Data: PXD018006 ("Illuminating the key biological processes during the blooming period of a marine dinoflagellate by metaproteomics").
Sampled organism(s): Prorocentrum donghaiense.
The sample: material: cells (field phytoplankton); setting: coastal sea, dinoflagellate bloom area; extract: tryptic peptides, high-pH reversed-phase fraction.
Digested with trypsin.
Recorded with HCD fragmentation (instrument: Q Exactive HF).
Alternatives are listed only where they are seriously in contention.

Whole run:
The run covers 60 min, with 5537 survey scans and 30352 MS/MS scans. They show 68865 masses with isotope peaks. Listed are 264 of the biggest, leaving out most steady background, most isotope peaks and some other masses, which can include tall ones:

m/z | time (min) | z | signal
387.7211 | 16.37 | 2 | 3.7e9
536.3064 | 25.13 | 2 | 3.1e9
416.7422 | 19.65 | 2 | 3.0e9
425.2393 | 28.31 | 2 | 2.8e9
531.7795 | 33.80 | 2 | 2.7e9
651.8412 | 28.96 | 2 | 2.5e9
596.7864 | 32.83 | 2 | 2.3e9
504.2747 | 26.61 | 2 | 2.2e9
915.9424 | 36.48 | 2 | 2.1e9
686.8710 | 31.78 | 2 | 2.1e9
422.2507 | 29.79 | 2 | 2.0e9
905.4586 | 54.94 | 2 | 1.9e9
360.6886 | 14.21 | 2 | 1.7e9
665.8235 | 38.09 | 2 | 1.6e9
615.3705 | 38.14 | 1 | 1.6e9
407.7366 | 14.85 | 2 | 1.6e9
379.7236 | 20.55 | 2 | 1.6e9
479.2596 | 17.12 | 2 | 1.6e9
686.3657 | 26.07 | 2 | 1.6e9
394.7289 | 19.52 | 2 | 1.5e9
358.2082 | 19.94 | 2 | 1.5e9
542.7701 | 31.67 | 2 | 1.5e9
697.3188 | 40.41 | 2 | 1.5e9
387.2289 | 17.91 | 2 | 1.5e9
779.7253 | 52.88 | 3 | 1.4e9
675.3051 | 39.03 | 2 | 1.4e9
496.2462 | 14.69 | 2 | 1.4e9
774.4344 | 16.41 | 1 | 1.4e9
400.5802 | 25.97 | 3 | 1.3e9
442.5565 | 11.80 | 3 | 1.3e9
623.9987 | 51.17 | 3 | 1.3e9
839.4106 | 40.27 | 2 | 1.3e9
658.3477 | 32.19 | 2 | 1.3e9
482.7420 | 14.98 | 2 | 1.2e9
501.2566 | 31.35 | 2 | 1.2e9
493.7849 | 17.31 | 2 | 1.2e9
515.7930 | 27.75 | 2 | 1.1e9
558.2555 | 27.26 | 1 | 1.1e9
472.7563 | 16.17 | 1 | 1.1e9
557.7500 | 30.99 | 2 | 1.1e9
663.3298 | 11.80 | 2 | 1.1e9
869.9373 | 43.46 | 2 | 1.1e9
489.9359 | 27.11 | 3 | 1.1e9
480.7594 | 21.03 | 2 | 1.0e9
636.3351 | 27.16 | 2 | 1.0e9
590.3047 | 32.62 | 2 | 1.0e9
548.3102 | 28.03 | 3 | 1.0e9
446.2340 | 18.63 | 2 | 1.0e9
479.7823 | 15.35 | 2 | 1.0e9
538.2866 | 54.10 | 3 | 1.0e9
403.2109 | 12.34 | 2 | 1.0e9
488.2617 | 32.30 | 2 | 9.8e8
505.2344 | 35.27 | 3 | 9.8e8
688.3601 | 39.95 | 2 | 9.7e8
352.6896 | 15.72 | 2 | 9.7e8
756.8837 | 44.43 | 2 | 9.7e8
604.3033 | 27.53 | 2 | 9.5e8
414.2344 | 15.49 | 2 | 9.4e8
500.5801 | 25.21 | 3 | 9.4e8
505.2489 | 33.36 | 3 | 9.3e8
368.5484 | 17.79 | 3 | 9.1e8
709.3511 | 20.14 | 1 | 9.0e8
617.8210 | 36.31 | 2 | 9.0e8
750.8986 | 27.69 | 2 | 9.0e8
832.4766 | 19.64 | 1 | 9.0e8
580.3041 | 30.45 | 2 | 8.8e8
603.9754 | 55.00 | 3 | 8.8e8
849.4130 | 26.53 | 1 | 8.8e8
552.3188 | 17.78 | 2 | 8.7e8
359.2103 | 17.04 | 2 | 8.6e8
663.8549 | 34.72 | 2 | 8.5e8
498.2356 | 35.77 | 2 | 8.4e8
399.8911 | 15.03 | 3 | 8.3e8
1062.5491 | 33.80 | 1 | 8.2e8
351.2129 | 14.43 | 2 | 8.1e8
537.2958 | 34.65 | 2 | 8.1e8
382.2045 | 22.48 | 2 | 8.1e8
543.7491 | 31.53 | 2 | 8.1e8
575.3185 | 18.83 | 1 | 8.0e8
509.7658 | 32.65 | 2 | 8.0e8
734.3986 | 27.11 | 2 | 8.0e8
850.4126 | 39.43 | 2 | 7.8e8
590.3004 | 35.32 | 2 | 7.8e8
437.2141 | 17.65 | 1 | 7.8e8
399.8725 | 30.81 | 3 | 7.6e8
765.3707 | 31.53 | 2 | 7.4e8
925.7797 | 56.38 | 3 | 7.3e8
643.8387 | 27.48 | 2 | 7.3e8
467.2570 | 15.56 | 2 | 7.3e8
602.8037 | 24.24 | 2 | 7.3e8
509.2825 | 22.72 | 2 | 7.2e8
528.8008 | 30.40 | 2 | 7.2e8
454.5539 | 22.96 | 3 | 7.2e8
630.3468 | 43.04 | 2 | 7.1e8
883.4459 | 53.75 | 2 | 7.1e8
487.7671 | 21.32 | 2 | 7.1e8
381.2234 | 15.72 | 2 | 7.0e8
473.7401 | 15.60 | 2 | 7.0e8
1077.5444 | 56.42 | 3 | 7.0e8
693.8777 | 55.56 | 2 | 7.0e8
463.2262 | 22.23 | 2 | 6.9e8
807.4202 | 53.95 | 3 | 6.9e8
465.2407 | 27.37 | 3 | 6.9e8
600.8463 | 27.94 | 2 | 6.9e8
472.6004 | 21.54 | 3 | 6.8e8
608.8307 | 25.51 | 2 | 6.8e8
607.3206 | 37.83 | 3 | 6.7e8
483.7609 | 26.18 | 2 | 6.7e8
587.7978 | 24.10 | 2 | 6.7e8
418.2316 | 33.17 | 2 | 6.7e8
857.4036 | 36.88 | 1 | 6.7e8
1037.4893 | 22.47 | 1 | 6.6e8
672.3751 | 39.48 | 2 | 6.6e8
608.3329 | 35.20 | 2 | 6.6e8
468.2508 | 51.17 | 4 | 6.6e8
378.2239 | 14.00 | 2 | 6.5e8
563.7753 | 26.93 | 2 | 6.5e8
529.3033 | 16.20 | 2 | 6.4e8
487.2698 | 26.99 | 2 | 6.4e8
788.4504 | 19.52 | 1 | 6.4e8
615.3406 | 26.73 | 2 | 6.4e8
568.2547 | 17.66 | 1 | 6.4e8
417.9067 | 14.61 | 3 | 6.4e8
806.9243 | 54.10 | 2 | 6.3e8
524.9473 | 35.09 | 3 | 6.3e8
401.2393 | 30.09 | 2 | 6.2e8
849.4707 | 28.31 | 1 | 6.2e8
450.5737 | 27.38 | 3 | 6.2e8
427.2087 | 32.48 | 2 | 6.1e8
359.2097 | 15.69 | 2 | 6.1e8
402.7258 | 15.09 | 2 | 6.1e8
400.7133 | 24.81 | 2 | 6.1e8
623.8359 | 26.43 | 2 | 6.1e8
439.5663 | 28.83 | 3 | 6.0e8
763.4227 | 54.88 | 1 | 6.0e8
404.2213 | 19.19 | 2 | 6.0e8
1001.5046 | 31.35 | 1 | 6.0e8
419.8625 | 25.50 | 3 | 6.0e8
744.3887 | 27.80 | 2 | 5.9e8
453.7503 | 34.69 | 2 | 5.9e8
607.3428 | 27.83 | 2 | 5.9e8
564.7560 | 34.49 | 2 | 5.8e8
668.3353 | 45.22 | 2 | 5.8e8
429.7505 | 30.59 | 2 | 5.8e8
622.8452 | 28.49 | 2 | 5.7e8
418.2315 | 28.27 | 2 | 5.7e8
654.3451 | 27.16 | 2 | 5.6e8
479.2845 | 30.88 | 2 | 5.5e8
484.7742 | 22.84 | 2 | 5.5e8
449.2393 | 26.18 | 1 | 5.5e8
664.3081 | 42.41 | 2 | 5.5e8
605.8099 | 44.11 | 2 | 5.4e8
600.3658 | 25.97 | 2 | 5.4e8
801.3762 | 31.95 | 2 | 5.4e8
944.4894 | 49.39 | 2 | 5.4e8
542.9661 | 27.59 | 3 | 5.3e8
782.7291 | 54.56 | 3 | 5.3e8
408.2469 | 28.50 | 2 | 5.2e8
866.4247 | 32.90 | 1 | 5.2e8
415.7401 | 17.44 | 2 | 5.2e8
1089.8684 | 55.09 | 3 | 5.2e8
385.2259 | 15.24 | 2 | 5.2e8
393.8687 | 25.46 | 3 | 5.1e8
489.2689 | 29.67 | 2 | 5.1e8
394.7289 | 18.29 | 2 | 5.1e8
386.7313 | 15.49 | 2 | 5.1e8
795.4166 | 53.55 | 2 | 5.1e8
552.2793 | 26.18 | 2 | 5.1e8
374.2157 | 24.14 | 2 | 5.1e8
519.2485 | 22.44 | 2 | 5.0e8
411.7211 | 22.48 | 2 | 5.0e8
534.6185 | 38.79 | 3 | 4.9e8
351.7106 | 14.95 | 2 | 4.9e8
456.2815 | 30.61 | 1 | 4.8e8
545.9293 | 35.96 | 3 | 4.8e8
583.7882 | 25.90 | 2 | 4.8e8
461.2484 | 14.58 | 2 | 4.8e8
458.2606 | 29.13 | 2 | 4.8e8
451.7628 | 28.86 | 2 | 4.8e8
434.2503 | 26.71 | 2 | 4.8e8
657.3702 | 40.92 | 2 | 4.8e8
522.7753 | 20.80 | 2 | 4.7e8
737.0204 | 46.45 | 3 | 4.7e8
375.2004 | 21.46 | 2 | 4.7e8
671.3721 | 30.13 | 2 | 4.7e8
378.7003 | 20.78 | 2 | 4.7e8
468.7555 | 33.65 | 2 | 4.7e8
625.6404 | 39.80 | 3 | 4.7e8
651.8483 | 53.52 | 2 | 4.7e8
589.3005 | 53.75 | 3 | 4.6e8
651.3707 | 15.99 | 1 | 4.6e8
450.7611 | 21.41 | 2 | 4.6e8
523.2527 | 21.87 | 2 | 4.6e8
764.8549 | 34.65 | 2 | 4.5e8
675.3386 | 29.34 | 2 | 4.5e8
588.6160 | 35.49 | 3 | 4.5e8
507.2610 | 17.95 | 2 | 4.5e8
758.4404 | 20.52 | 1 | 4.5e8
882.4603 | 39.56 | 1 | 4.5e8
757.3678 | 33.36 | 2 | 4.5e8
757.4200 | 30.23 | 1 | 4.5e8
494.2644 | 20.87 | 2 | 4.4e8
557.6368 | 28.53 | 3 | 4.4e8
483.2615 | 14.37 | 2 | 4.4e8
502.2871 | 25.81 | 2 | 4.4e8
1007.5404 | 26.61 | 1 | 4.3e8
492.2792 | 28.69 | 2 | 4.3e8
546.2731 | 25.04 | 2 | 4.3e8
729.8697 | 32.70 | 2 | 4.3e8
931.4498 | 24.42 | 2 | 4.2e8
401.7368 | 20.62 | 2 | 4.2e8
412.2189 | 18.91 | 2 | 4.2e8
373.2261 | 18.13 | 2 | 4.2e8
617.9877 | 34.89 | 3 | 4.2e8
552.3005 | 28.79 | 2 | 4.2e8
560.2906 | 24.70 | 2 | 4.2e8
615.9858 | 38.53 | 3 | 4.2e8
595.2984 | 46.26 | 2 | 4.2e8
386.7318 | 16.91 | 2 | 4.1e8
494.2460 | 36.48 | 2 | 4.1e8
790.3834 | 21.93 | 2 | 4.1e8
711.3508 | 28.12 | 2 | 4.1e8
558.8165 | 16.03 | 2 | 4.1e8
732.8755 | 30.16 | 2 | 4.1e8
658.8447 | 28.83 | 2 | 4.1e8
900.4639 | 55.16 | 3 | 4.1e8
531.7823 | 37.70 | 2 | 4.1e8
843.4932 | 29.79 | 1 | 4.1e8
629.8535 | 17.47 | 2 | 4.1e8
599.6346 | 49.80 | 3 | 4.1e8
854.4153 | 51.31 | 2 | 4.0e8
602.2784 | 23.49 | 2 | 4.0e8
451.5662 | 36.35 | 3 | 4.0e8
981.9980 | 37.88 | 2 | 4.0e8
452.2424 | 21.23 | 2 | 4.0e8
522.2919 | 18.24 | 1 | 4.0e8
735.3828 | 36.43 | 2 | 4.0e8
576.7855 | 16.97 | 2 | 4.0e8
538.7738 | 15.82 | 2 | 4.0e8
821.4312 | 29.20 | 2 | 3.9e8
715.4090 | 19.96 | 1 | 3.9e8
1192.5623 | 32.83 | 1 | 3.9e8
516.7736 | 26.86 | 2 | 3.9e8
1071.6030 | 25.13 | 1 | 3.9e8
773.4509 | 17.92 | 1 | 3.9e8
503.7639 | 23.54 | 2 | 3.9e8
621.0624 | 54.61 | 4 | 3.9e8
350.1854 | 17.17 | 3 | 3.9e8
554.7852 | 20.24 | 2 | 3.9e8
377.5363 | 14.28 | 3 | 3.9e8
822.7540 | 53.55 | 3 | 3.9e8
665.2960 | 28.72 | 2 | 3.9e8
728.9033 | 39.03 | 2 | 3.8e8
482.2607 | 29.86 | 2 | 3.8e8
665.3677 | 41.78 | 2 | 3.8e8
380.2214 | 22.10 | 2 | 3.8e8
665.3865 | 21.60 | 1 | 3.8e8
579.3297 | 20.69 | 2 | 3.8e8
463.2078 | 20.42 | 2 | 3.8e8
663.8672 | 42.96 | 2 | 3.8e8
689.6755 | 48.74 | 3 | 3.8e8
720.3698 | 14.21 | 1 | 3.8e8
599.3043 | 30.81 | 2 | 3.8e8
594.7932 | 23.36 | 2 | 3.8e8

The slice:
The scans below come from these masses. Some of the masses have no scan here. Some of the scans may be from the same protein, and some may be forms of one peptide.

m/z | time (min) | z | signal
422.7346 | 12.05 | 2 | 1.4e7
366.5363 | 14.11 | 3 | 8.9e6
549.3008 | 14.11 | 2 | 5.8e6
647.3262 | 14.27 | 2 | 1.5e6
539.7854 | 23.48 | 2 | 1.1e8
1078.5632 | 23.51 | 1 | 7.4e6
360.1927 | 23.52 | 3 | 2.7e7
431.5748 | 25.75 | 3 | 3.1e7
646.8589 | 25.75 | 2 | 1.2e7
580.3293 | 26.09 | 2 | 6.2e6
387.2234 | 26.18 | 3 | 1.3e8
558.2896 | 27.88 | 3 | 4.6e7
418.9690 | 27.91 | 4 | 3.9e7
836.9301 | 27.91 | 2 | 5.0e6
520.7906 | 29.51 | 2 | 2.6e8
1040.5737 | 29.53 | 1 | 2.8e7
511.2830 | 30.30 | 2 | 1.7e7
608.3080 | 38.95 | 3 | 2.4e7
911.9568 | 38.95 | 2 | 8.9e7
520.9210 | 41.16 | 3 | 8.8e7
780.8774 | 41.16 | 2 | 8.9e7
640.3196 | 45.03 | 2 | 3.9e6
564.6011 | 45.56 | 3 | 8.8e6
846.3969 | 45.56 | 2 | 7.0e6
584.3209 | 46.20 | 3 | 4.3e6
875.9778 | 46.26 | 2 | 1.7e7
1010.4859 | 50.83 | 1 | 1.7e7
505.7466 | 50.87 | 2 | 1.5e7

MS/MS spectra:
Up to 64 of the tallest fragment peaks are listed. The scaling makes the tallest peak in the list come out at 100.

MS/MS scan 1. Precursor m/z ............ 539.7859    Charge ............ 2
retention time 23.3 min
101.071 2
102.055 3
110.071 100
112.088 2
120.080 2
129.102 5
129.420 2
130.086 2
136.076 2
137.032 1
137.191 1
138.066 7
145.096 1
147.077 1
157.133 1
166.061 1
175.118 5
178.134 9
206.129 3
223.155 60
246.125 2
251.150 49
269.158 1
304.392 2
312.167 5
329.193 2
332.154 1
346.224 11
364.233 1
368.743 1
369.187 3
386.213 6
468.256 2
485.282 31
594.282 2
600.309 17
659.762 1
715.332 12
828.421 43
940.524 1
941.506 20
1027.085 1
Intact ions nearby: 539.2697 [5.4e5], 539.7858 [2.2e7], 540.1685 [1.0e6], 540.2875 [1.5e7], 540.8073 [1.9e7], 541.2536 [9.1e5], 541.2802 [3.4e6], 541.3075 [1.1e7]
Top candidate: HLLDDVGPGR
Assignment confidence: near certain, 99%
From: Phosphoglycerate kinase (PCOR1329_LOCUS57299, A0ABN9VEN0, Prorocentrum cordatum)
Assigned peaks: 110.071 is H immonium | 112.088 is R-NH3 immonium | 175.118 is y1 | 223.155 is a2 | 251.150 is b2 | 312.167 is y3-NH3 | 329.193 is y3 | 346.224 is b3-H2O | 364.233 is b3 | 369.187 is y4-NH3 | 386.213 is y4 | 468.256 is y5-NH3 | 485.282 is y5 | 594.282 is b5 | 600.309 is y6 | 715.332 is y7 | 828.421 is y8 | 941.506 is y9

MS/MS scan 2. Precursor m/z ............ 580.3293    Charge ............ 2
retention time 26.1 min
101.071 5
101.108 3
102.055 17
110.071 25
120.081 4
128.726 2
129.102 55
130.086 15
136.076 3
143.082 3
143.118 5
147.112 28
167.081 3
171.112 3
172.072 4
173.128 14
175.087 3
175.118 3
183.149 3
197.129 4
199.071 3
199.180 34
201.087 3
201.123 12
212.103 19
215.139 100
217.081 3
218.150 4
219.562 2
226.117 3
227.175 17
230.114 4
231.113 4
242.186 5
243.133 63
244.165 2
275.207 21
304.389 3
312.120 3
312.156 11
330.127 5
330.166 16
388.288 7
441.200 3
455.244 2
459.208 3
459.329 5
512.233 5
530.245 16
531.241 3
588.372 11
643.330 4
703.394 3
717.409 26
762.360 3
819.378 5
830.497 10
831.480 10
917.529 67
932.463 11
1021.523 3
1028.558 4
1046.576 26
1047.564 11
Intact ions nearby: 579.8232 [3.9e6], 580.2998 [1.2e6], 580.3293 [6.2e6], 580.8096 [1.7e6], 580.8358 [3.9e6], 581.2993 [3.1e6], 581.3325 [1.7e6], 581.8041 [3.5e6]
Top candidate: IESIEEAIKK
Assignment confidence: near certain, 99%
From: Dynein regulatory complex protein 10 (PCOR1329_LOCUS56066, A0ABN9VAS9, Prorocentrum cordatum)
Assigned peaks: 101.108 is K immonium | 102.055 is E immonium | 129.102 is y1-H2O | 130.086 is y1-NH3 | 147.112 is y1 | 173.128 is internal-SI-CO | 199.071 is internal-ES-H2O | 201.087 is internal-EA | 201.123 is internal-SI | 215.139 is a2 | 217.081 is internal-ES | 242.186 is internal-IK | 243.133 is b2 | 275.207 is y2 | 312.120 is internal-EEA-H2O | 312.156 is b3-H2O | 330.127 is internal-EEA | 330.166 is b3 | 388.288 is y3 | 459.208 is internal-ESIE | 459.329 is y4 | 588.372 is y5 | 717.409 is y6 | 830.497 is y7 | 917.529 is y8 | 1028.558 is y9-H2O | 1046.576 is y9

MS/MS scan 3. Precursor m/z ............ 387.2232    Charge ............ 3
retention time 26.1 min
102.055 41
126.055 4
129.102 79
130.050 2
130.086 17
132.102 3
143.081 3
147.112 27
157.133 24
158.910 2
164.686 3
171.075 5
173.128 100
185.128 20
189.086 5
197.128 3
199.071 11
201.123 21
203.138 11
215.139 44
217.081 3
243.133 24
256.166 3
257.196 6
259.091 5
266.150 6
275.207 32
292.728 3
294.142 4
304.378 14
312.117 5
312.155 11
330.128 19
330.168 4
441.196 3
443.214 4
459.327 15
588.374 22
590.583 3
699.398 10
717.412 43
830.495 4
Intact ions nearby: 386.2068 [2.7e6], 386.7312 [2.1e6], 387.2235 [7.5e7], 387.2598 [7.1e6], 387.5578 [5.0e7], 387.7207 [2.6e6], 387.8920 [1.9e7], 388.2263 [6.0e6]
The same neutral mass as scan 2, at another charge and at about the same time. The peaks in common include scan 2's b2, b3, y1, y2, y4, y5, y6 and y7.
Top candidate: IESIEEAIKK
Assignment confidence: near certain, 99%
From: Dynein regulatory complex protein 10 (PCOR1329_LOCUS56066, A0ABN9VAS9, Prorocentrum cordatum)
Assigned peaks: 102.055 is E immonium | 129.102 is y1-H2O | 130.086 is y1-NH3 | 147.112 is y1 | 215.139 is a2 | 243.133 is b2 | 257.196 is y2-H2O | 275.207 is y2 | 312.117 is internal-EEA-H2O | 312.155 is b3-H2O | 330.128 is internal-EEA | 330.168 is b3 | 443.214 is internal-IEEA | 459.327 is y4 | 588.374 is y5 | 699.398 is y6-H2O | 717.412 is y6 | 830.495 is y7

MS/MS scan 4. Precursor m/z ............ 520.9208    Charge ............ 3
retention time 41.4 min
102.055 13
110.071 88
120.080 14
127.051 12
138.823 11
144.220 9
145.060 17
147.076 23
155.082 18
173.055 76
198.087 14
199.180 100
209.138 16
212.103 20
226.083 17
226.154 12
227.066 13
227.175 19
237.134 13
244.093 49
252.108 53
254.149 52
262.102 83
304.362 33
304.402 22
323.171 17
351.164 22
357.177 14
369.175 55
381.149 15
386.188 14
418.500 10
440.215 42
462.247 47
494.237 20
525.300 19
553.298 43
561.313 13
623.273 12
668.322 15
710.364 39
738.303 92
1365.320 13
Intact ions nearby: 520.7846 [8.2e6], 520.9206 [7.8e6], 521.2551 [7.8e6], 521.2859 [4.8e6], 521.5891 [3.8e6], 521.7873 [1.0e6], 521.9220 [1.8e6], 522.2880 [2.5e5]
Top candidate: HNELEDIPNLHVM
Assignment confidence: near certain, 99%
From: Plectin/eS10 N-terminal domain-containing protein (PCOR1329_LOCUS82892, A0ABN9YB62, Prorocentrum cordatum)
Assigned peaks: 102.055 is E immonium | 110.071 is H immonium | 252.108 is b2 | 357.177 is internal-NEL | 381.149 is b3 | 386.188 is y3 | 440.215 is internal-DIPN | 462.247 is internal-PNLH | 494.237 is b4 | 561.313 is internal-PNLHV | 623.273 is b5 | 710.364 is y6 | 738.303 is b6

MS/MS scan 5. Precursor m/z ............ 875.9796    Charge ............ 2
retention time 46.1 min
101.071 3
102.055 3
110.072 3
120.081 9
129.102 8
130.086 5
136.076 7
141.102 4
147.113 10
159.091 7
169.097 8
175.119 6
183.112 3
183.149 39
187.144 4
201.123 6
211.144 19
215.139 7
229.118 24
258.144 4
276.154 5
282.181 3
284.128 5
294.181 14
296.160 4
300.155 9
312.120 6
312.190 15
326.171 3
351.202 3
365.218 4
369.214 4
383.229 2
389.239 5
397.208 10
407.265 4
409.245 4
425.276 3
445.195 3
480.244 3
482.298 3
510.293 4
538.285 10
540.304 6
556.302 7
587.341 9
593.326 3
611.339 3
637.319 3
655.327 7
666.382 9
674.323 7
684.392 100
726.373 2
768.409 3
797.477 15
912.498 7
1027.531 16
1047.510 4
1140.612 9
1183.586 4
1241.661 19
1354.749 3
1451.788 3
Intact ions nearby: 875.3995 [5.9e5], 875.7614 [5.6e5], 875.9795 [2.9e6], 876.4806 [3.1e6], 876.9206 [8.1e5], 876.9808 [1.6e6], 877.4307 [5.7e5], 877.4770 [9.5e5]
Top candidate: LDAPITLDDIPPTLEK
Assignment confidence: near certain, 99%
From: Nuclear segregation protein (PCOR1329_LOCUS48721, A0ABN9UJS8, Prorocentrum cordatum)
Assigned peaks: 102.055 is E immonium | 129.102 is y1-H2O | 130.086 is y1-NH3 | 141.102 is internal-AP-CO | 147.113 is y1 | 169.097 is internal-AP | 183.149 is internal-PI-CO | 187.144 is internal-IT-CO | 201.123 is a2 | 211.144 is internal-PI | 215.139 is internal-IT | 229.118 is b2 | 258.144 is y2-H2O | 276.154 is y2 | 282.181 is internal-API | 294.181 is internal-PIT-H2O | 296.160 is internal-PPT | 300.155 is b3 | 312.190 is internal-PIT | 326.171 is internal-DIP | 369.214 is a4 | 383.229 is internal-APIT | 389.239 is y3 | 397.208 is b4 | 409.245 is internal-IPPT | 425.276 is internal-PITL | 445.195 is internal-TLDD | 482.298 is a5 | 510.293 is b5 | 538.285 is internal-PPTLE | 540.304 is internal-PITLD | 587.341 is y5 | 593.326 is b6-H2O | 611.339 is b6 | 655.327 is internal-PITLDD | 666.382 is y6-H2O | 684.392 is y6 | 797.477 is y7 | 912.498 is y8 | 1027.531 is y9 | 1140.612 is y10 | 1241.661 is y11 | 1354.749 is y12 | 1451.788 is y13

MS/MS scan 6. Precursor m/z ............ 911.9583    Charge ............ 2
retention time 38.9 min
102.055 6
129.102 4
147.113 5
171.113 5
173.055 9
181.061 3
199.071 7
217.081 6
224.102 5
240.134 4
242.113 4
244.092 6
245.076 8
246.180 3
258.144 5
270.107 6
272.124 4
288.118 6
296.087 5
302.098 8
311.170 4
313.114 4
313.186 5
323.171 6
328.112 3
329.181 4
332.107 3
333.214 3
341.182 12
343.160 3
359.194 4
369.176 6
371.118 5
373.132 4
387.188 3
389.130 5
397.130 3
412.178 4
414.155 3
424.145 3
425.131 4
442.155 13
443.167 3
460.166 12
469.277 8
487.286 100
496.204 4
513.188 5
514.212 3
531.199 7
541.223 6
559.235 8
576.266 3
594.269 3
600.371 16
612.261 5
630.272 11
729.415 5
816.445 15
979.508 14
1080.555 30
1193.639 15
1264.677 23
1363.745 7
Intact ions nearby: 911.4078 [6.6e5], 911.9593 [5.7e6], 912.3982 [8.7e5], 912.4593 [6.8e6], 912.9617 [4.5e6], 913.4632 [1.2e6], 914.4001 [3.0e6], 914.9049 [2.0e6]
Top candidate: GDESAVAITYSELPGSVK
Assignment confidence: near certain, 99%
From: Pyruvate kinase (PCOR1329_LOCUS84705, A0ABN9YED9, Prorocentrum cordatum)
Assigned peaks: 102.055 is E immonium | 129.102 is y1-H2O | 147.113 is y1 | 171.113 is internal-AV | 173.055 is b2 | 199.071 is internal-ES-H2O | 217.081 is internal-ES | 224.102 is internal-PGS-H2O | 240.134 is internal-SAV-H2O | 242.113 is internal-PGS | 245.076 is internal-DE | 246.180 is y2 | 258.144 is internal-SAV | 270.107 is internal-ESA-H2O | 288.118 is internal-ESA | 302.098 is b3 | 329.181 is internal-SAVA | 332.107 is internal-DES | 333.214 is y3 | 341.182 is internal-PGSV | 371.118 is b4-H2O | 387.188 is internal-ESAV | 389.130 is b4 | 442.155 is b5-H2O | 460.166 is b5 | 469.277 is y5-H2O | 487.286 is y5 | 541.223 is b6-H2O | 559.235 is b6 | 600.371 is y6 | 612.261 is b7-H2O | 630.272 is b7 | 729.415 is y7 | 816.445 is y8 | 979.508 is y9 | 1080.555 is y10 | 1193.639 is y11 | 1264.677 is y12 | 1363.745 is y13

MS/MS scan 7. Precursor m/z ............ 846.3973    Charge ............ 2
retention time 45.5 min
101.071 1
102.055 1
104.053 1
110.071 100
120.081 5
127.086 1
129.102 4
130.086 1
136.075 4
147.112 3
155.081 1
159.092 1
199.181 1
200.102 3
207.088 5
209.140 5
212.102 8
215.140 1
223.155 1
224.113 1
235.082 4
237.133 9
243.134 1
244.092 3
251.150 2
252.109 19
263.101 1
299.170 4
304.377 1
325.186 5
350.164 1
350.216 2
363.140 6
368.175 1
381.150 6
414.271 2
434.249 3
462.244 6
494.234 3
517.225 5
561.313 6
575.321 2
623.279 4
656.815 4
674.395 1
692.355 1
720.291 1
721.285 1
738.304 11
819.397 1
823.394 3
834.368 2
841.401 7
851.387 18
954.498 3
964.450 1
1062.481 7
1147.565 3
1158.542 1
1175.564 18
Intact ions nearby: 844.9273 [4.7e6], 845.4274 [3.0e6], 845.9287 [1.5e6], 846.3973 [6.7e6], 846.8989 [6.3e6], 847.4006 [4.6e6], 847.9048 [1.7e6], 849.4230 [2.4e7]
Against scan 4, this peptide measures about 131.04 Da heavier. The peaks in common include scan 4's b2, b3, b4, b5 and b6. Moved by the same mass: that scan's y3 to 517.225 (y4 here), y6 to 841.401 (y7 here).
Top candidate: HNELEDIPNLHVMM
Assignment confidence: near certain, 99%
From: Plectin/eS10 N-terminal domain-containing protein (PCOR1329_LOCUS82892, A0ABN9YB62, Prorocentrum cordatum)
Assigned peaks: 102.055 is E immonium | 104.053 is M immonium | 110.071 is H immonium | 209.140 is internal-HV-CO | 212.102 is internal-PN | 215.140 is internal-EL-CO | 223.155 is internal-LH-CO | 224.113 is a2 | 235.082 is b2-NH3 | 237.133 is internal-HV | 243.134 is internal-EL | 244.092 is internal-NE | 251.150 is internal-LH | 252.109 is b2 | 325.186 is internal-IPN | 350.216 is internal-LHV | 363.140 is b3-H2O | 368.175 is internal-HVM | 381.150 is b3 | 462.244 is internal-PNLH | 494.234 is b4 | 517.225 is y4 | 561.313 is internal-PNLHV | 623.279 is b5 | 656.815 is b11^2+ | 692.355 is internal-PNLHVM | 720.291 is b6-H2O | 738.304 is b6 | 823.394 is a7 | 834.368 is b7-NH3 | 841.401 is y7 | 851.387 is b7 | 1062.481 is b9 | 1147.565 is a10 | 1158.542 is b10-NH3 | 1175.564 is b10

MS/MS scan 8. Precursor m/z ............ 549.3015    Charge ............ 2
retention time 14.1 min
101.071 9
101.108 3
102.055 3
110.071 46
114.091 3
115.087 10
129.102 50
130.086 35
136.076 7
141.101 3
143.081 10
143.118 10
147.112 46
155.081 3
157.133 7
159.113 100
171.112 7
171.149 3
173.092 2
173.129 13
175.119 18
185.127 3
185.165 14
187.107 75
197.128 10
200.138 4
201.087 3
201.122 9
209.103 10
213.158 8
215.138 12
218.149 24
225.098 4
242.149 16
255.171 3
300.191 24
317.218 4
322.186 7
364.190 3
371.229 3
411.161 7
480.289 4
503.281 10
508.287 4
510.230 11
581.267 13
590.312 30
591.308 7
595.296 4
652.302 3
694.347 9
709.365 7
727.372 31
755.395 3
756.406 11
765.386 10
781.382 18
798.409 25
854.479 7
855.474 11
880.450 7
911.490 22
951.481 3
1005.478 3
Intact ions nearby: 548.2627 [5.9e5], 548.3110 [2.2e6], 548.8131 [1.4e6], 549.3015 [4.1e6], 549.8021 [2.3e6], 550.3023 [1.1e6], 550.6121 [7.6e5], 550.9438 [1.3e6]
Top candidate: SVLAHSGEVAK
Assignment confidence: near certain, 99%
From: Uncharacterized protein (PCOR1329_LOCUS64858, A0ABN9WC31, Prorocentrum cordatum)
Assigned peaks: 101.108 is K immonium | 102.055 is E immonium | 110.071 is H immonium | 129.102 is y1-H2O | 130.086 is y1-NH3 | 143.118 is internal-VA-CO | 147.112 is y1 | 157.133 is internal-LA-CO | 159.113 is a2 | 171.112 is internal-VA | 185.127 is internal-LA | 185.165 is internal-VL-CO | 187.107 is b2 | 200.138 is y2-H2O | 201.122 is y2-NH3 | 209.103 is internal-AH | 213.158 is internal-VL | 218.149 is y2 | 225.098 is internal-HS | 300.191 is b3 | 317.218 is y3 | 322.186 is internal-LAH | 364.190 is y7^2+ | 371.229 is b4 | 411.161 is internal-HSGE | 480.289 is a5 | 503.281 is y5 | 508.287 is b5 | 590.312 is y6 | 709.365 is y7-H2O | 727.372 is y7 | 781.382 is b8 | 798.409 is y8 | 880.450 is b9 | 911.490 is y9 | 951.481 is b10

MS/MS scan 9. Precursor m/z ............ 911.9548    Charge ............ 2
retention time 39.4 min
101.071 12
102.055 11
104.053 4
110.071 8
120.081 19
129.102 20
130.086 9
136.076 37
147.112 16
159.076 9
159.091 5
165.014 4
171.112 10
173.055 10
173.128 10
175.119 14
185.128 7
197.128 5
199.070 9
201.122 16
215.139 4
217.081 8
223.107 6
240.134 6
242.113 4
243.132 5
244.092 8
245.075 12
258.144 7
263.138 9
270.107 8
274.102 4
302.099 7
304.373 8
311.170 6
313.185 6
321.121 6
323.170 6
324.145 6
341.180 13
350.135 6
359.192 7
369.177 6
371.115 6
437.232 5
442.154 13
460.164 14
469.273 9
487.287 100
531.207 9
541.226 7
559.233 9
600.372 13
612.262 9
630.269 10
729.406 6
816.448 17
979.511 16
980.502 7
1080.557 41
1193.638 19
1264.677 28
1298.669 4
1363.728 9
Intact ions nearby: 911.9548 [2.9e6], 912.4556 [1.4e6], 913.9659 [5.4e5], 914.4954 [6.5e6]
Same precursor as scan 6. Recurring here: that scan's y6, y7, y8, y9, y10, y11, y12 and y13.
Top candidate: GDESAVAITYSELPGSVK
Assignment confidence: near certain, 99%
From: Pyruvate kinase (PCOR1329_LOCUS84705, A0ABN9YED9, Prorocentrum cordatum)
Assigned peaks: 102.055 is E immonium | 129.102 is y1-H2O | 130.086 is y1-NH3 | 136.076 is Y immonium | 147.112 is y1 | 159.076 is internal-SA | 171.112 is internal-AV | 173.055 is b2 | 185.128 is internal-AI | 197.128 is internal-IT-H2O | 199.070 is internal-ES-H2O | 215.139 is internal-IT | 217.081 is internal-ES | 240.134 is internal-SAV-H2O | 242.113 is internal-PGS | 243.132 is internal-EL | 245.075 is internal-DE | 258.144 is internal-SAV | 274.102 is a3 | 302.099 is b3 | 341.180 is internal-PGSV | 371.115 is b4-H2O | 442.154 is b5-H2O | 460.164 is b5 | 469.273 is y5-H2O | 487.287 is y5 | 541.226 is b6-H2O | 559.233 is b6 | 600.372 is y6 | 612.262 is b7-H2O | 630.269 is b7 | 729.406 is y7 | 816.448 is y8 | 979.511 is y9 | 1080.557 is y10 | 1193.638 is y11 | 1264.677 is y12 | 1363.728 is y13

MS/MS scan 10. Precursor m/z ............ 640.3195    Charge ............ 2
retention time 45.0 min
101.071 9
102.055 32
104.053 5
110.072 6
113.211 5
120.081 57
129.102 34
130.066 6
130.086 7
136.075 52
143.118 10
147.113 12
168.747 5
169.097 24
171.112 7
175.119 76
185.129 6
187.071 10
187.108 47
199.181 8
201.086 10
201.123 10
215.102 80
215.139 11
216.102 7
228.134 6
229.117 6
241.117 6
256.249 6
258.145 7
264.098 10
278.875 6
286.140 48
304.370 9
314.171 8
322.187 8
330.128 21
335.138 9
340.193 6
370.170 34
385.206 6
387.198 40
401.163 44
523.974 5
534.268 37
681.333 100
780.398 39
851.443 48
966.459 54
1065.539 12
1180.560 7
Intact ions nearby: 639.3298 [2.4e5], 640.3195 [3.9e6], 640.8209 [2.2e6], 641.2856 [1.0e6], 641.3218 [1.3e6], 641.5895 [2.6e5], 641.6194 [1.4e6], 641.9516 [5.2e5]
Top candidate: VDVDAVFFPDR
Assignment confidence: near certain, 99%
From: SMB domain-containing protein (PCOR1329_LOCUS16967, A0ABN9R4S1, Prorocentrum cordatum)
Assigned peaks: 120.081 is F immonium | 143.118 is internal-AV-CO | 171.112 is internal-AV | 175.119 is y1 | 187.071 is internal-DA | 187.108 is a2 | 215.102 is b2 | 286.140 is internal-VDA | 314.171 is b3 | 330.128 is internal-DVD | 370.170 is y3-NH3 | 385.206 is internal-VDAV | 387.198 is y3 | 401.163 is internal-DVDA | 534.268 is y4 | 681.333 is y5 | 780.398 is y6 | 851.443 is y7 | 966.459 is y8 | 1065.539 is y9 | 1180.560 is y10

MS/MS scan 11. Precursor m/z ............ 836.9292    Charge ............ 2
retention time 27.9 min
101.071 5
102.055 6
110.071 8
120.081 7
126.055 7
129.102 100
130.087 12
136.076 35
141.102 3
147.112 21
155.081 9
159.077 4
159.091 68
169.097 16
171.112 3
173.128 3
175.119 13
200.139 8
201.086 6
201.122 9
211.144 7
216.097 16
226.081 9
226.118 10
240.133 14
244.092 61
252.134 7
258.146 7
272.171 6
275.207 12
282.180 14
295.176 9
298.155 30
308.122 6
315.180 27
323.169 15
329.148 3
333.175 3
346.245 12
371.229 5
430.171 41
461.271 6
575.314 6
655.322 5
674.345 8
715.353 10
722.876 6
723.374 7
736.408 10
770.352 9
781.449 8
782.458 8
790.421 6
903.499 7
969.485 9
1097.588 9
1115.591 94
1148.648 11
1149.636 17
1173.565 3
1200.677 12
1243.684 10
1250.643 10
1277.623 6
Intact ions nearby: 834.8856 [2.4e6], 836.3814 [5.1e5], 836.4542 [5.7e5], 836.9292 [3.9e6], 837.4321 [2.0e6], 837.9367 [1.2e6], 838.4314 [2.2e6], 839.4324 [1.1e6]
Top candidate: NEWKPDISLEDAKK
Assignment confidence: near certain, 99%
From: Proteasome subunit beta (PCOR1329_LOCUS13675, A0ABN9QP63, Prorocentrum cordatum)
Assigned peaks: 102.055 is E immonium | 129.102 is y1-H2O | 130.087 is y1-NH3 | 147.112 is y1 | 159.091 is W immonium | 173.128 is internal-IS-CO | 200.139 is internal-AK | 201.122 is internal-IS | 216.097 is a2 | 226.081 is b2-H2O | 244.092 is b2 | 275.207 is y2 | 315.180 is internal-WK | 346.245 is y3 | 430.171 is b3 | 461.271 is y4 | 655.322 is b5 | 770.352 is b6 | 790.421 is y7 | 1097.588 is y10-H2O | 1115.591 is y10 | 1243.684 is y11

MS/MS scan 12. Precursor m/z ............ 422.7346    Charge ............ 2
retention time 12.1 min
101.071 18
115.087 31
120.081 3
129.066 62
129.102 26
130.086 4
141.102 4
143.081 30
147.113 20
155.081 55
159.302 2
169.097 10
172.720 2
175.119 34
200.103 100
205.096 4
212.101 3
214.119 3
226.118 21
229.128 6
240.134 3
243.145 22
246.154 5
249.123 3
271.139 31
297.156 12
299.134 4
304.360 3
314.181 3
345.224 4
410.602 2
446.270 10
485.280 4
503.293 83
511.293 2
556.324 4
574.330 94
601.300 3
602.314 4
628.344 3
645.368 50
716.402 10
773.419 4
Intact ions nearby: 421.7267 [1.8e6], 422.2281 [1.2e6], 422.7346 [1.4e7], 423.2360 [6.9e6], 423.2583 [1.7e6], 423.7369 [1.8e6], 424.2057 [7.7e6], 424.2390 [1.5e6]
Top candidate: AGAAAGTVAR
Assignment confidence: very likely, 85%
Runners-up: AGAAAASVAR - long shot, 15%
From: Phosphoglycerate kinase (PCOR1329_LOCUS57299, A0ABN9VEN0, Prorocentrum cordatum)
Assigned peaks for the leading candidate: 101.071 is a2 | 115.087 is internal-AA-CO | 129.066 is b2 | 143.081 is internal-AA | 175.119 is y1 | 200.103 is b3 | 214.119 is internal-AAA | 229.128 is y2-NH3 | 243.145 is y5-H2O^2+ | 246.154 is y2 | 271.139 is b4 | 314.181 is y7-H2O^2+ | 345.224 is y3 | 446.270 is y4 | 485.280 is y5-H2O | 503.293 is y5 | 556.324 is y6-H2O | 574.330 is y6 | 628.344 is y7-NH3 | 645.368 is y7 | 716.402 is y8 | 773.419 is y9

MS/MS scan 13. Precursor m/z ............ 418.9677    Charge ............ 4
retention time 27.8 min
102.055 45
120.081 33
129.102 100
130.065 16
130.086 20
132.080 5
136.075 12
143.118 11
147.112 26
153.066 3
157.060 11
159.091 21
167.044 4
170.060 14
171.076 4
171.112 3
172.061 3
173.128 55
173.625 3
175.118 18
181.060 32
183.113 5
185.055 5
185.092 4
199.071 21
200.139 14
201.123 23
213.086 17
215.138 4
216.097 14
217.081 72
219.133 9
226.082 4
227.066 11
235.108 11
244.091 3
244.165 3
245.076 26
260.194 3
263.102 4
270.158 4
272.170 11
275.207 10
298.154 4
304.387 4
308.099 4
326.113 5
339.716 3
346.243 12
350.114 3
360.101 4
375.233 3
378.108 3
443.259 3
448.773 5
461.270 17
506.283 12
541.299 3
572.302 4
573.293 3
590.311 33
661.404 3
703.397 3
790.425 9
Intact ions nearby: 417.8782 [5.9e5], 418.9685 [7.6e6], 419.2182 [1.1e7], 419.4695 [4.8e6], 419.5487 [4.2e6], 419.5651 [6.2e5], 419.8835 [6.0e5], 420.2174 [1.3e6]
The same neutral mass as scan 11, in a different charge state and at about the same time. Shared peaks include scan 11's b2, y1, y2, y3, y4 and y7.
Top candidate: NEWKPDISLEDAKK
Assignment confidence: near certain, 99%
From: Proteasome subunit beta (PCOR1329_LOCUS13675, A0ABN9QP63, Prorocentrum cordatum)
Assigned peaks: 102.055 is E immonium | 129.102 is y1-H2O | 130.086 is y1-NH3 | 147.112 is y1 | 159.091 is W immonium | 173.625 is y3^2+ | 216.097 is a2 | 226.082 is b2-H2O | 227.066 is b2-NH3 | 244.091 is b2 | 275.207 is y2 | 346.243 is y3 | 443.259 is y4-H2O | 461.270 is y4 | 572.302 is y5-H2O | 590.311 is y5 | 703.397 is y6 | 790.425 is y7

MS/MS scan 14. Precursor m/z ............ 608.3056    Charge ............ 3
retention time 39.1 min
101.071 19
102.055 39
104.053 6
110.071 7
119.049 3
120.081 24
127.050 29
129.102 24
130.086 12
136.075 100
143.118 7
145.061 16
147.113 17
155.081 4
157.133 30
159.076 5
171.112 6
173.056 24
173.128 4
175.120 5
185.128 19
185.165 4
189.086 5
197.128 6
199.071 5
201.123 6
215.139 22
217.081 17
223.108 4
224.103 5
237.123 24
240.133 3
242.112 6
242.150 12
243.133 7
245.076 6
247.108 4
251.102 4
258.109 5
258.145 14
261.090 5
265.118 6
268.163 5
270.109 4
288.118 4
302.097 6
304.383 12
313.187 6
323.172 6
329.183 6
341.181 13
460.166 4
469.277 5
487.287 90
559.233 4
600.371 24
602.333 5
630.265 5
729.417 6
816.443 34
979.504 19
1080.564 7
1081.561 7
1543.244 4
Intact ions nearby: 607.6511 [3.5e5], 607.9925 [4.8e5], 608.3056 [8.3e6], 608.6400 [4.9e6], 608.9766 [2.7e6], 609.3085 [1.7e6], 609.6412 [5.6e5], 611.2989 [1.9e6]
The same neutral mass as scan 9, in a different charge state and at about the same time. The peaks in common include scan 9's b7, y1, y5, y6, y7, y8, y9 and y10.
Top candidate: GDESAVAITYSELPGSVK
Assignment confidence: near certain, 99%
From: Pyruvate kinase (PCOR1329_LOCUS84705, A0ABN9YED9, Prorocentrum cordatum)
Assigned peaks: 102.055 is E immonium | 129.102 is y1-H2O | 130.086 is y1-NH3 | 136.075 is Y immonium | 143.118 is internal-AV-CO | 145.061 is a2 | 147.113 is y1 | 155.081 is internal-PG | 157.133 is internal-AI-CO | 159.076 is internal-SA | 171.112 is internal-AV | 173.056 is b2 | 185.128 is internal-AI | 189.086 is internal-ES-CO | 197.128 is internal-IT-H2O | 199.071 is internal-ES-H2O | 215.139 is internal-IT | 217.081 is internal-ES | 223.108 is internal-YS-CO | 224.103 is internal-PGS-H2O | 237.123 is internal-TY-CO | 240.133 is internal-SAV-H2O | 242.112 is internal-PGS | 242.150 is internal-AVA | 243.133 is internal-EL | 245.076 is internal-DE | 247.108 is internal-TY-H2O | 251.102 is internal-YS | 258.145 is internal-SAV | 265.118 is internal-TY | 268.163 is internal-LPG | 270.109 is internal-ESA-H2O | 288.118 is internal-ESA | 302.097 is b3 | 329.183 is internal-SAVA | 341.181 is internal-PGSV | 460.166 is b5 | 469.277 is y5-H2O | 487.287 is y5 | 559.233 is b6 | 600.371 is y6 | 630.265 is b7 | 729.417 is y7 | 816.443 is y8 | 979.504 is y9 | 1080.564 is y10 | 1081.561 is y10 isotope

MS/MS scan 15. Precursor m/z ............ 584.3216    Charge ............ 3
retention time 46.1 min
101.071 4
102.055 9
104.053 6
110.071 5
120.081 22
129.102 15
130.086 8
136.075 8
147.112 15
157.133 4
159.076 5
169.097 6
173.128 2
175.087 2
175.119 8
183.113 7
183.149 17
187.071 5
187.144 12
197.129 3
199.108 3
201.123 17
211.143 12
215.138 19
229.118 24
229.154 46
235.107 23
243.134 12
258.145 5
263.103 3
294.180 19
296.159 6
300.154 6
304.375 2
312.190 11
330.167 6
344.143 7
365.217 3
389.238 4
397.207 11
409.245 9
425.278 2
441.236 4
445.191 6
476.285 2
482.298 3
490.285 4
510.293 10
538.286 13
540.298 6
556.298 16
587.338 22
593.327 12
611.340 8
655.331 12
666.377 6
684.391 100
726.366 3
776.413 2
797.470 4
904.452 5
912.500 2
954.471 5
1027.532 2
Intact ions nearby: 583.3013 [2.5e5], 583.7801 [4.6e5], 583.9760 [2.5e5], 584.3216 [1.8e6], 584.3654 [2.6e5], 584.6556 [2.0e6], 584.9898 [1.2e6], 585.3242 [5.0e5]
The same neutral mass as scan 5, in a different charge state and at about the same time. The peaks in common include that scan's b6, y1, y3, y5, y6, y7, y8 and y9.
Top candidate: LDAPITLDDIPPTLEK
Assignment confidence: near certain, 99%
From: Nuclear segregation protein (PCOR1329_LOCUS48721, A0ABN9UJS8, Prorocentrum cordatum)
Assigned peaks: 102.055 is E immonium | 129.102 is y1-H2O | 130.086 is y1-NH3 | 147.112 is y1 | 159.076 is internal-DA-CO | 169.097 is internal-AP | 183.149 is internal-PI-CO | 187.071 is internal-DA | 187.144 is internal-IT-CO | 197.129 is internal-IT-H2O | 199.108 is internal-PT | 201.123 is a2 | 211.143 is internal-PI | 215.138 is internal-IT | 229.118 is b2 | 243.134 is internal-LE | 258.145 is y2-H2O | 294.180 is internal-PIT-H2O | 296.159 is internal-PPT | 300.154 is b3 | 312.190 is internal-PIT | 330.167 is internal-TLD | 344.143 is internal-LDD | 389.238 is y3 | 397.207 is b4 | 409.245 is internal-IPPT | 425.278 is internal-PITL | 441.236 is internal-PTLE | 445.191 is internal-TLDD | 482.298 is a5 | 490.285 is y4 | 510.293 is b5 | 538.286 is internal-PPTLE | 540.298 is internal-PITLD | 587.338 is y5 | 593.327 is b6-H2O | 611.340 is b6 | 655.331 is internal-PITLDD | 666.377 is y6-H2O | 684.391 is y6 | 797.470 is y7 | 912.500 is y8 | 954.471 is b9 | 1027.532 is y9

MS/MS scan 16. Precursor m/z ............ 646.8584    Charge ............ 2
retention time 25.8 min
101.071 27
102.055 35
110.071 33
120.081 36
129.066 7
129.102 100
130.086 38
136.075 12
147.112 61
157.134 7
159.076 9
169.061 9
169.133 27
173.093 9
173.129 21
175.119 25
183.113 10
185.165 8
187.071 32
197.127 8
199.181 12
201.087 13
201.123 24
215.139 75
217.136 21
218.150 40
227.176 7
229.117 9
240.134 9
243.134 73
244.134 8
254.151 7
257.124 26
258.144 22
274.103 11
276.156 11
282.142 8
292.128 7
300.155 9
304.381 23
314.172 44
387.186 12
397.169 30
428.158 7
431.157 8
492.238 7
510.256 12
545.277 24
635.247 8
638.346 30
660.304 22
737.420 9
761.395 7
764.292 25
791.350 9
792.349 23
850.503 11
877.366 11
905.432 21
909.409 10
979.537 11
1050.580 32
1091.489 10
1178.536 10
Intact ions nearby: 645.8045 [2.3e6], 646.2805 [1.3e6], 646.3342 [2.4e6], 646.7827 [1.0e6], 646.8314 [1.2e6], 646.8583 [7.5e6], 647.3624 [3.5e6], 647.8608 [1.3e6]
Top candidate: LEAELVKYEAK
Assignment confidence: near certain, 99%
From: Nuclear segregation protein (PCOR1329_LOCUS48721, A0ABN9UJS8, Prorocentrum cordatum)
Assigned peaks: 102.055 is E immonium | 129.102 is y1-H2O | 130.086 is y1-NH3 | 136.075 is Y immonium | 147.112 is y1 | 201.123 is y2-NH3 | 215.139 is a2 | 218.150 is y2 | 243.134 is b2 | 314.172 is b3 | 510.256 is y4 | 638.346 is y5 | 737.420 is y6 | 850.503 is y7 | 979.537 is y8 | 1050.580 is y9

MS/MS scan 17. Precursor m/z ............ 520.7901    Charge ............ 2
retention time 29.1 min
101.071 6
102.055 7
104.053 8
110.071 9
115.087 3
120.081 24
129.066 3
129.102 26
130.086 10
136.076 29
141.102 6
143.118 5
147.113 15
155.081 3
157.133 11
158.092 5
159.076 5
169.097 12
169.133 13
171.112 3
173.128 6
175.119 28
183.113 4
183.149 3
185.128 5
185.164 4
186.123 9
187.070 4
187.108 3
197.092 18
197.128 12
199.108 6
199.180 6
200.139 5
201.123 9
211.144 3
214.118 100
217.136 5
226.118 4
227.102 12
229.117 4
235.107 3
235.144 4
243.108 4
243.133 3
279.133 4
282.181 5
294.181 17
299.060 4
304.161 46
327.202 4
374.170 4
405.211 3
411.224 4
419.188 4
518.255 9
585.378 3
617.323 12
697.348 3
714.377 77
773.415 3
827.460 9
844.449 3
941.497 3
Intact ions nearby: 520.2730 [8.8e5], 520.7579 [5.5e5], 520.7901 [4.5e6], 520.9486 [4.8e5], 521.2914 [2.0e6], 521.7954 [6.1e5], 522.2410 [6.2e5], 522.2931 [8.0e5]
Top candidate: VNLPVVDER
Assignment confidence: near certain, 99%
From: Pyruvate kinase (PCOR1329_LOCUS84705, A0ABN9YED9, Prorocentrum cordatum)
Assigned peaks: 102.055 is E immonium | 158.092 is y1-NH3 | 169.133 is internal-PV-CO | 175.119 is y1 | 183.149 is internal-LP-CO | 186.123 is a2 | 197.092 is b2-NH3 | 197.128 is internal-PV | 211.144 is internal-LP | 214.118 is b2 | 304.161 is y2 | 327.202 is b3 | 411.224 is internal-PVVD | 419.188 is y3 | 518.255 is y4 | 617.323 is y5 | 697.348 is y6-NH3 | 714.377 is y6 | 827.460 is y7 | 941.497 is y8

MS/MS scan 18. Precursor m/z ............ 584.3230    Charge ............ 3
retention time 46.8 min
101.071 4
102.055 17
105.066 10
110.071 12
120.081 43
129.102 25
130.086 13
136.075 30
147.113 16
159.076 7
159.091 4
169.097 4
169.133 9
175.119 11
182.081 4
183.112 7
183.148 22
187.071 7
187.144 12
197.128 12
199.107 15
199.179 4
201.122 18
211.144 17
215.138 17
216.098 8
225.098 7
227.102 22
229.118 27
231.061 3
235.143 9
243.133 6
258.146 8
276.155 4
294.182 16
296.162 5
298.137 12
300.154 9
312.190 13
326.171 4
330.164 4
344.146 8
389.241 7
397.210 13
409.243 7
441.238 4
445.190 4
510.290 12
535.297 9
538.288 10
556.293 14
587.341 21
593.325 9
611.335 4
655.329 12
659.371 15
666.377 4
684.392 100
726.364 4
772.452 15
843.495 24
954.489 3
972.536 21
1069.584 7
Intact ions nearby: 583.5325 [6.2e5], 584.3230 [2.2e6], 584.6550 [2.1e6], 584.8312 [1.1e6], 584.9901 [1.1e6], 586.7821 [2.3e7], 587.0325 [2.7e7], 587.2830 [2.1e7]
The same neutral mass as scan 5, at another charge. Shared peaks include scan 5's b4, b5, b6, y1, y2, y3, y5 and y6.
Top candidate: LDAPITLDDIPPTLEK
Assignment confidence: near certain, 99%
From: Nuclear segregation protein (PCOR1329_LOCUS48721, A0ABN9UJS8, Prorocentrum cordatum)
Assigned peaks: 102.055 is E immonium | 129.102 is y1-H2O | 130.086 is y1-NH3 | 147.113 is y1 | 201.122 is a2 | 229.118 is b2 | 258.146 is y2-H2O | 276.155 is y2 | 294.182 is internal-PIT-H2O | 296.162 is internal-PPT | 300.154 is b3 | 312.190 is internal-PIT | 326.171 is internal-DIP | 330.164 is internal-TLD | 344.146 is internal-LDD | 389.241 is y3 | 397.210 is b4 | 409.243 is internal-IPPT | 445.190 is internal-TLDD | 510.290 is b5 | 538.288 is internal-PPTLE | 587.341 is y5 | 593.325 is b6-H2O | 611.335 is b6 | 655.329 is internal-PITLDD | 666.377 is y6-H2O | 684.392 is y6 | 954.489 is b9

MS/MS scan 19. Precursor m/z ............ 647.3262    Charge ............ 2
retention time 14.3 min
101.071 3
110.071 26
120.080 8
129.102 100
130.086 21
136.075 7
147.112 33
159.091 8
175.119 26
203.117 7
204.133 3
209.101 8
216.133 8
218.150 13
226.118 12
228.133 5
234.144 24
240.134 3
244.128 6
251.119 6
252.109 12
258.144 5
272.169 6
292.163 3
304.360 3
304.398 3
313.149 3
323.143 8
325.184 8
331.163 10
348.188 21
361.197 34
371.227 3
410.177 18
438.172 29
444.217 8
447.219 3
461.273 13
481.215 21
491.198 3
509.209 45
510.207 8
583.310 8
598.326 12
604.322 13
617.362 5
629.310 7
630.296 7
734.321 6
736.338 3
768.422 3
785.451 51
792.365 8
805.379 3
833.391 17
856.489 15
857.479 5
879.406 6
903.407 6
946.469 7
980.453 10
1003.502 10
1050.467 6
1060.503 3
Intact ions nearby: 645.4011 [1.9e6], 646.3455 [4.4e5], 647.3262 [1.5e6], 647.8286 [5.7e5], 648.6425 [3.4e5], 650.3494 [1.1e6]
Top candidate: unassigned

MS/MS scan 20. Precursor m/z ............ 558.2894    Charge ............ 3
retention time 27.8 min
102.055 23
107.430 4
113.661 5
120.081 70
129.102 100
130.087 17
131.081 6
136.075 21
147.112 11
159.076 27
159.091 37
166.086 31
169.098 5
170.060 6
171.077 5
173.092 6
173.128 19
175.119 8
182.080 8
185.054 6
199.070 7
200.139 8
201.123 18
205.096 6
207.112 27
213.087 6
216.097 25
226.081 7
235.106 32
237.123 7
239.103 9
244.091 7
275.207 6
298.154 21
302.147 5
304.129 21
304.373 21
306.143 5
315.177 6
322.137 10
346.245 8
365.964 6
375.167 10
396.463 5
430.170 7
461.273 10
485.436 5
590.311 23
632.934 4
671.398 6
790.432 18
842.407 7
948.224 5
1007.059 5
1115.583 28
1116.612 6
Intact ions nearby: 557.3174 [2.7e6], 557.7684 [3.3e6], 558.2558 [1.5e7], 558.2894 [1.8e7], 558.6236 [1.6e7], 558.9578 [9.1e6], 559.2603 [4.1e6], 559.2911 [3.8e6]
Same neutral mass as scan 11, at another charge and at about the same time. Shared peaks include scan 11's b2, b3, y1, y2, y3, y4, y7 and y10.
Top candidate: NEWKPDISLEDAKK
Assignment confidence: near certain, 99%
From: Proteasome subunit beta (PCOR1329_LOCUS13675, A0ABN9QP63, Prorocentrum cordatum)
Assigned peaks: 102.055 is E immonium | 129.102 is y1-H2O | 130.087 is y1-NH3 | 147.112 is y1 | 159.091 is W immonium | 216.097 is a2 | 226.081 is b2-H2O | 244.091 is b2 | 275.207 is y2 | 346.245 is y3 | 430.170 is b3 | 461.273 is y4 | 590.311 is y5 | 790.432 is y7 | 1115.583 is y10

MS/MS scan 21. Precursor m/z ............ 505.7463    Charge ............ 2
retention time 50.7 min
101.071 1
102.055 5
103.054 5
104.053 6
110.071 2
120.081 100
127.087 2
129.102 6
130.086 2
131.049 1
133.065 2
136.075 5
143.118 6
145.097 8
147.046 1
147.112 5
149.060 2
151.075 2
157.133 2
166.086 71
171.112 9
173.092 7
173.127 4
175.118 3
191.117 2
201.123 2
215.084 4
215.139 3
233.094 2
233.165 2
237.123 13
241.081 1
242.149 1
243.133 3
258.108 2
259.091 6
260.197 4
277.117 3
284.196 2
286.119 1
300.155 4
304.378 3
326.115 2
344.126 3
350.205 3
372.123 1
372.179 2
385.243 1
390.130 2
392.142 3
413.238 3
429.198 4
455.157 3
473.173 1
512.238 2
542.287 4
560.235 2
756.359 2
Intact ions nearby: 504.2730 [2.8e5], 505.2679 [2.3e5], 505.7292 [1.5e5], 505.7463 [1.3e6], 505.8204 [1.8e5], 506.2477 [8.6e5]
Top candidate: IGLEEMTAF
Assignment confidence: near certain, 99%
From: Glycerol-3-phosphate dehydrogenase [NAD(+)] (PCOR1329_LOCUS69153, A0ABN9WT98, Prorocentrum cordatum)
Assigned peaks: 102.055 is E immonium | 104.053 is M immonium | 120.081 is F immonium | 143.118 is a2 | 145.097 is internal-TA-CO | 166.086 is y1 | 171.112 is b2 | 173.092 is internal-TA | 215.084 is internal-MT-H2O | 215.139 is internal-LE-CO | 233.094 is internal-MT | 237.123 is y2 | 241.081 is internal-EE-H2O | 243.133 is internal-LE | 259.091 is internal-EE | 284.196 is b3 | 300.155 is internal-GLE | 372.123 is internal-EEM-H2O | 385.243 is a4 | 390.130 is internal-EEM | 413.238 is b4 | 429.198 is internal-GLEE | 756.359 is b7-H2O

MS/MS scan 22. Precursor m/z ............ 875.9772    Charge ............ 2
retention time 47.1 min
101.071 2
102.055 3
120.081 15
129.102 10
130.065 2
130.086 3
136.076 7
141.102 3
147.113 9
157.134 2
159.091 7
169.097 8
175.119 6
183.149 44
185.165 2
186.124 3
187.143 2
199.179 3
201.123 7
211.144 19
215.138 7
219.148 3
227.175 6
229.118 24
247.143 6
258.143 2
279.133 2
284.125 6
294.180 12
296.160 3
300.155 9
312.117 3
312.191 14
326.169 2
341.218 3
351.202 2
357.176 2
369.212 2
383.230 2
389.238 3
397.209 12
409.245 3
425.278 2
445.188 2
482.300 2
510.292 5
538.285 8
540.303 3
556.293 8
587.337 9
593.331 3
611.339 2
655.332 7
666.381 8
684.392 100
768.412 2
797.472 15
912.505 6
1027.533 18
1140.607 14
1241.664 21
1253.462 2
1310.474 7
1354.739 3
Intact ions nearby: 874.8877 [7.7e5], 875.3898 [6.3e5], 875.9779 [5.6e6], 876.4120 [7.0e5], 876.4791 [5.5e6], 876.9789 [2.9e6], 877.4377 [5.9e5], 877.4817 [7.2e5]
The same neutral mass as scan 15, at another charge. The peaks in common include that scan's b6, y1, y3, y5, y6, y7, y8 and y9.
Top candidate: LDAPITLDDIPPTLEK
Assignment confidence: near certain, 99%
From: Nuclear segregation protein (PCOR1329_LOCUS48721, A0ABN9UJS8, Prorocentrum cordatum)
Assigned peaks: 102.055 is E immonium | 129.102 is y1-H2O | 130.086 is y1-NH3 | 141.102 is internal-AP-CO | 147.113 is y1 | 169.097 is internal-AP | 183.149 is internal-PI-CO | 187.143 is internal-IT-CO | 201.123 is a2 | 211.144 is internal-PI | 215.138 is internal-IT | 229.118 is b2 | 258.143 is y2-H2O | 284.125 is internal-DAP | 294.180 is internal-PIT-H2O | 296.160 is internal-PPT | 300.155 is b3 | 312.191 is internal-PIT | 326.169 is internal-DIP | 369.212 is a4 | 383.230 is internal-APIT | 389.238 is y3 | 397.209 is b4 | 409.245 is internal-IPPT | 425.278 is internal-PITL | 482.300 is a5 | 510.292 is b5 | 538.285 is internal-PPTLE | 540.303 is internal-PITLD | 587.337 is y5 | 593.331 is b6-H2O | 611.339 is b6 | 655.332 is internal-PITLDD | 666.381 is y6-H2O | 684.392 is y6 | 797.472 is y7 | 912.505 is y8 | 1027.533 is y9 | 1140.607 is y10 | 1241.664 is y11 | 1354.739 is y12

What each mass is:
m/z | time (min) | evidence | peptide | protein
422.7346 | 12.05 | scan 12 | AGAAAGTVAR | Phosphoglycerate kinase (A0ABN9VEN0)
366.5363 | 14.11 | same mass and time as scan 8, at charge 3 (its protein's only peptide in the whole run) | SVLAHSGEVAK | Uncharacterized protein (A0ABN9WC31) (rests on one peptide)
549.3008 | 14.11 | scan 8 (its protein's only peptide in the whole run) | SVLAHSGEVAK | Uncharacterized protein (A0ABN9WC31) (rests on one peptide)
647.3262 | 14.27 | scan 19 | unassigned | -
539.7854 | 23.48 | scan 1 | HLLDDVGPGR | Phosphoglycerate kinase (A0ABN9VEN0)
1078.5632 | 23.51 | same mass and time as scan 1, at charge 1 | HLLDDVGPGR | Phosphoglycerate kinase (A0ABN9VEN0)
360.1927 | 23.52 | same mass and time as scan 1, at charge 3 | HLLDDVGPGR | Phosphoglycerate kinase (A0ABN9VEN0)
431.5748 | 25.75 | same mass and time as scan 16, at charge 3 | LEAELVKYEAK | Nuclear segregation protein (A0ABN9UJS8)
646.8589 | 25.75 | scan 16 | LEAELVKYEAK | Nuclear segregation protein (A0ABN9UJS8)
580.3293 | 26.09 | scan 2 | IESIEEAIKK | Dynein regulatory complex protein 10 (A0ABN9VAS9)
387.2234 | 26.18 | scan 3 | IESIEEAIKK | Dynein regulatory complex protein 10 (A0ABN9VAS9)
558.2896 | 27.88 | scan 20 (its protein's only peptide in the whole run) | NEWKPDISLEDAKK | Proteasome subunit beta (A0ABN9QP63) (rests on one peptide)
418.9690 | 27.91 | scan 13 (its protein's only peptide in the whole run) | NEWKPDISLEDAKK | Proteasome subunit beta (A0ABN9QP63) (rests on one peptide)
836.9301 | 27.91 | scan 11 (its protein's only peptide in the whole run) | NEWKPDISLEDAKK | Proteasome subunit beta (A0ABN9QP63) (rests on one peptide)
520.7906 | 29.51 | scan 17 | VNLPVVDER | Pyruvate kinase (A0ABN9YED9)
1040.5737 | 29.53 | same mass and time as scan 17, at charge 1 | VNLPVVDER | Pyruvate kinase (A0ABN9YED9)
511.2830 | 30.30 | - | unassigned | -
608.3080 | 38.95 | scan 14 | GDESAVAITYSELPGSVK | Pyruvate kinase (A0ABN9YED9)
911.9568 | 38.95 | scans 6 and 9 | GDESAVAITYSELPGSVK | Pyruvate kinase (A0ABN9YED9)
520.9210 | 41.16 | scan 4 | HNELEDIPNLHVM | Plectin/eS10 N-terminal domain-containing protein (A0ABN9YB62)
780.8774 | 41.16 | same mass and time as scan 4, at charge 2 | HNELEDIPNLHVM | Plectin/eS10 N-terminal domain-containing protein (A0ABN9YB62)
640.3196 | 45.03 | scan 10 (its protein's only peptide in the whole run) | VDVDAVFFPDR | SMB domain-containing protein (A0ABN9R4S1) (rests on one peptide)
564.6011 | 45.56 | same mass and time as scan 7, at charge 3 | HNELEDIPNLHVMM | Plectin/eS10 N-terminal domain-containing protein (A0ABN9YB62)
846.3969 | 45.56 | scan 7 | HNELEDIPNLHVMM | Plectin/eS10 N-terminal domain-containing protein (A0ABN9YB62)
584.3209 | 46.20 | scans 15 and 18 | LDAPITLDDIPPTLEK | Nuclear segregation protein (A0ABN9UJS8)
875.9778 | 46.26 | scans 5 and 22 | LDAPITLDDIPPTLEK | Nuclear segregation protein (A0ABN9UJS8)
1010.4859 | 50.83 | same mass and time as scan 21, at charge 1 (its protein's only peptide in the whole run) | IGLEEMTAF | Glycerol-3-phosphate dehydrogenase [NAD(+)] (A0ABN9WT98) (rests on one peptide)
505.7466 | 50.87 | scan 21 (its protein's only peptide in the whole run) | IGLEEMTAF | Glycerol-3-phosphate dehydrogenase [NAD(+)] (A0ABN9WT98) (rests on one peptide)

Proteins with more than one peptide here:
- Scans 1 and 12: 2 peptides of Phosphoglycerate kinase (PCOR1329_LOCUS57299, A0ABN9VEN0, Prorocentrum cordatum). These scans cover residues 1402-1411 and 1541-1550 of its 1888 residues.
- Scans 4 and 7: 2 peptides of Plectin/eS10 N-terminal domain-containing protein (PCOR1329_LOCUS82892, A0ABN9YB62, Prorocentrum cordatum). These scans cover residues 33-46 of its 275 residues.
- Scans 5, 15, 16, 18 and 22: 2 peptides of Nuclear segregation protein (PCOR1329_LOCUS48721, A0ABN9UJS8, Prorocentrum cordatum). These scans cover residues 399-425 of its 470 residues.
- Scans 6, 9, 14 and 17: 2 peptides of Pyruvate kinase (PCOR1329_LOCUS84705, A0ABN9YED9, Prorocentrum cordatum). These scans cover residues 205-222 and 269-277 of its 449 residues.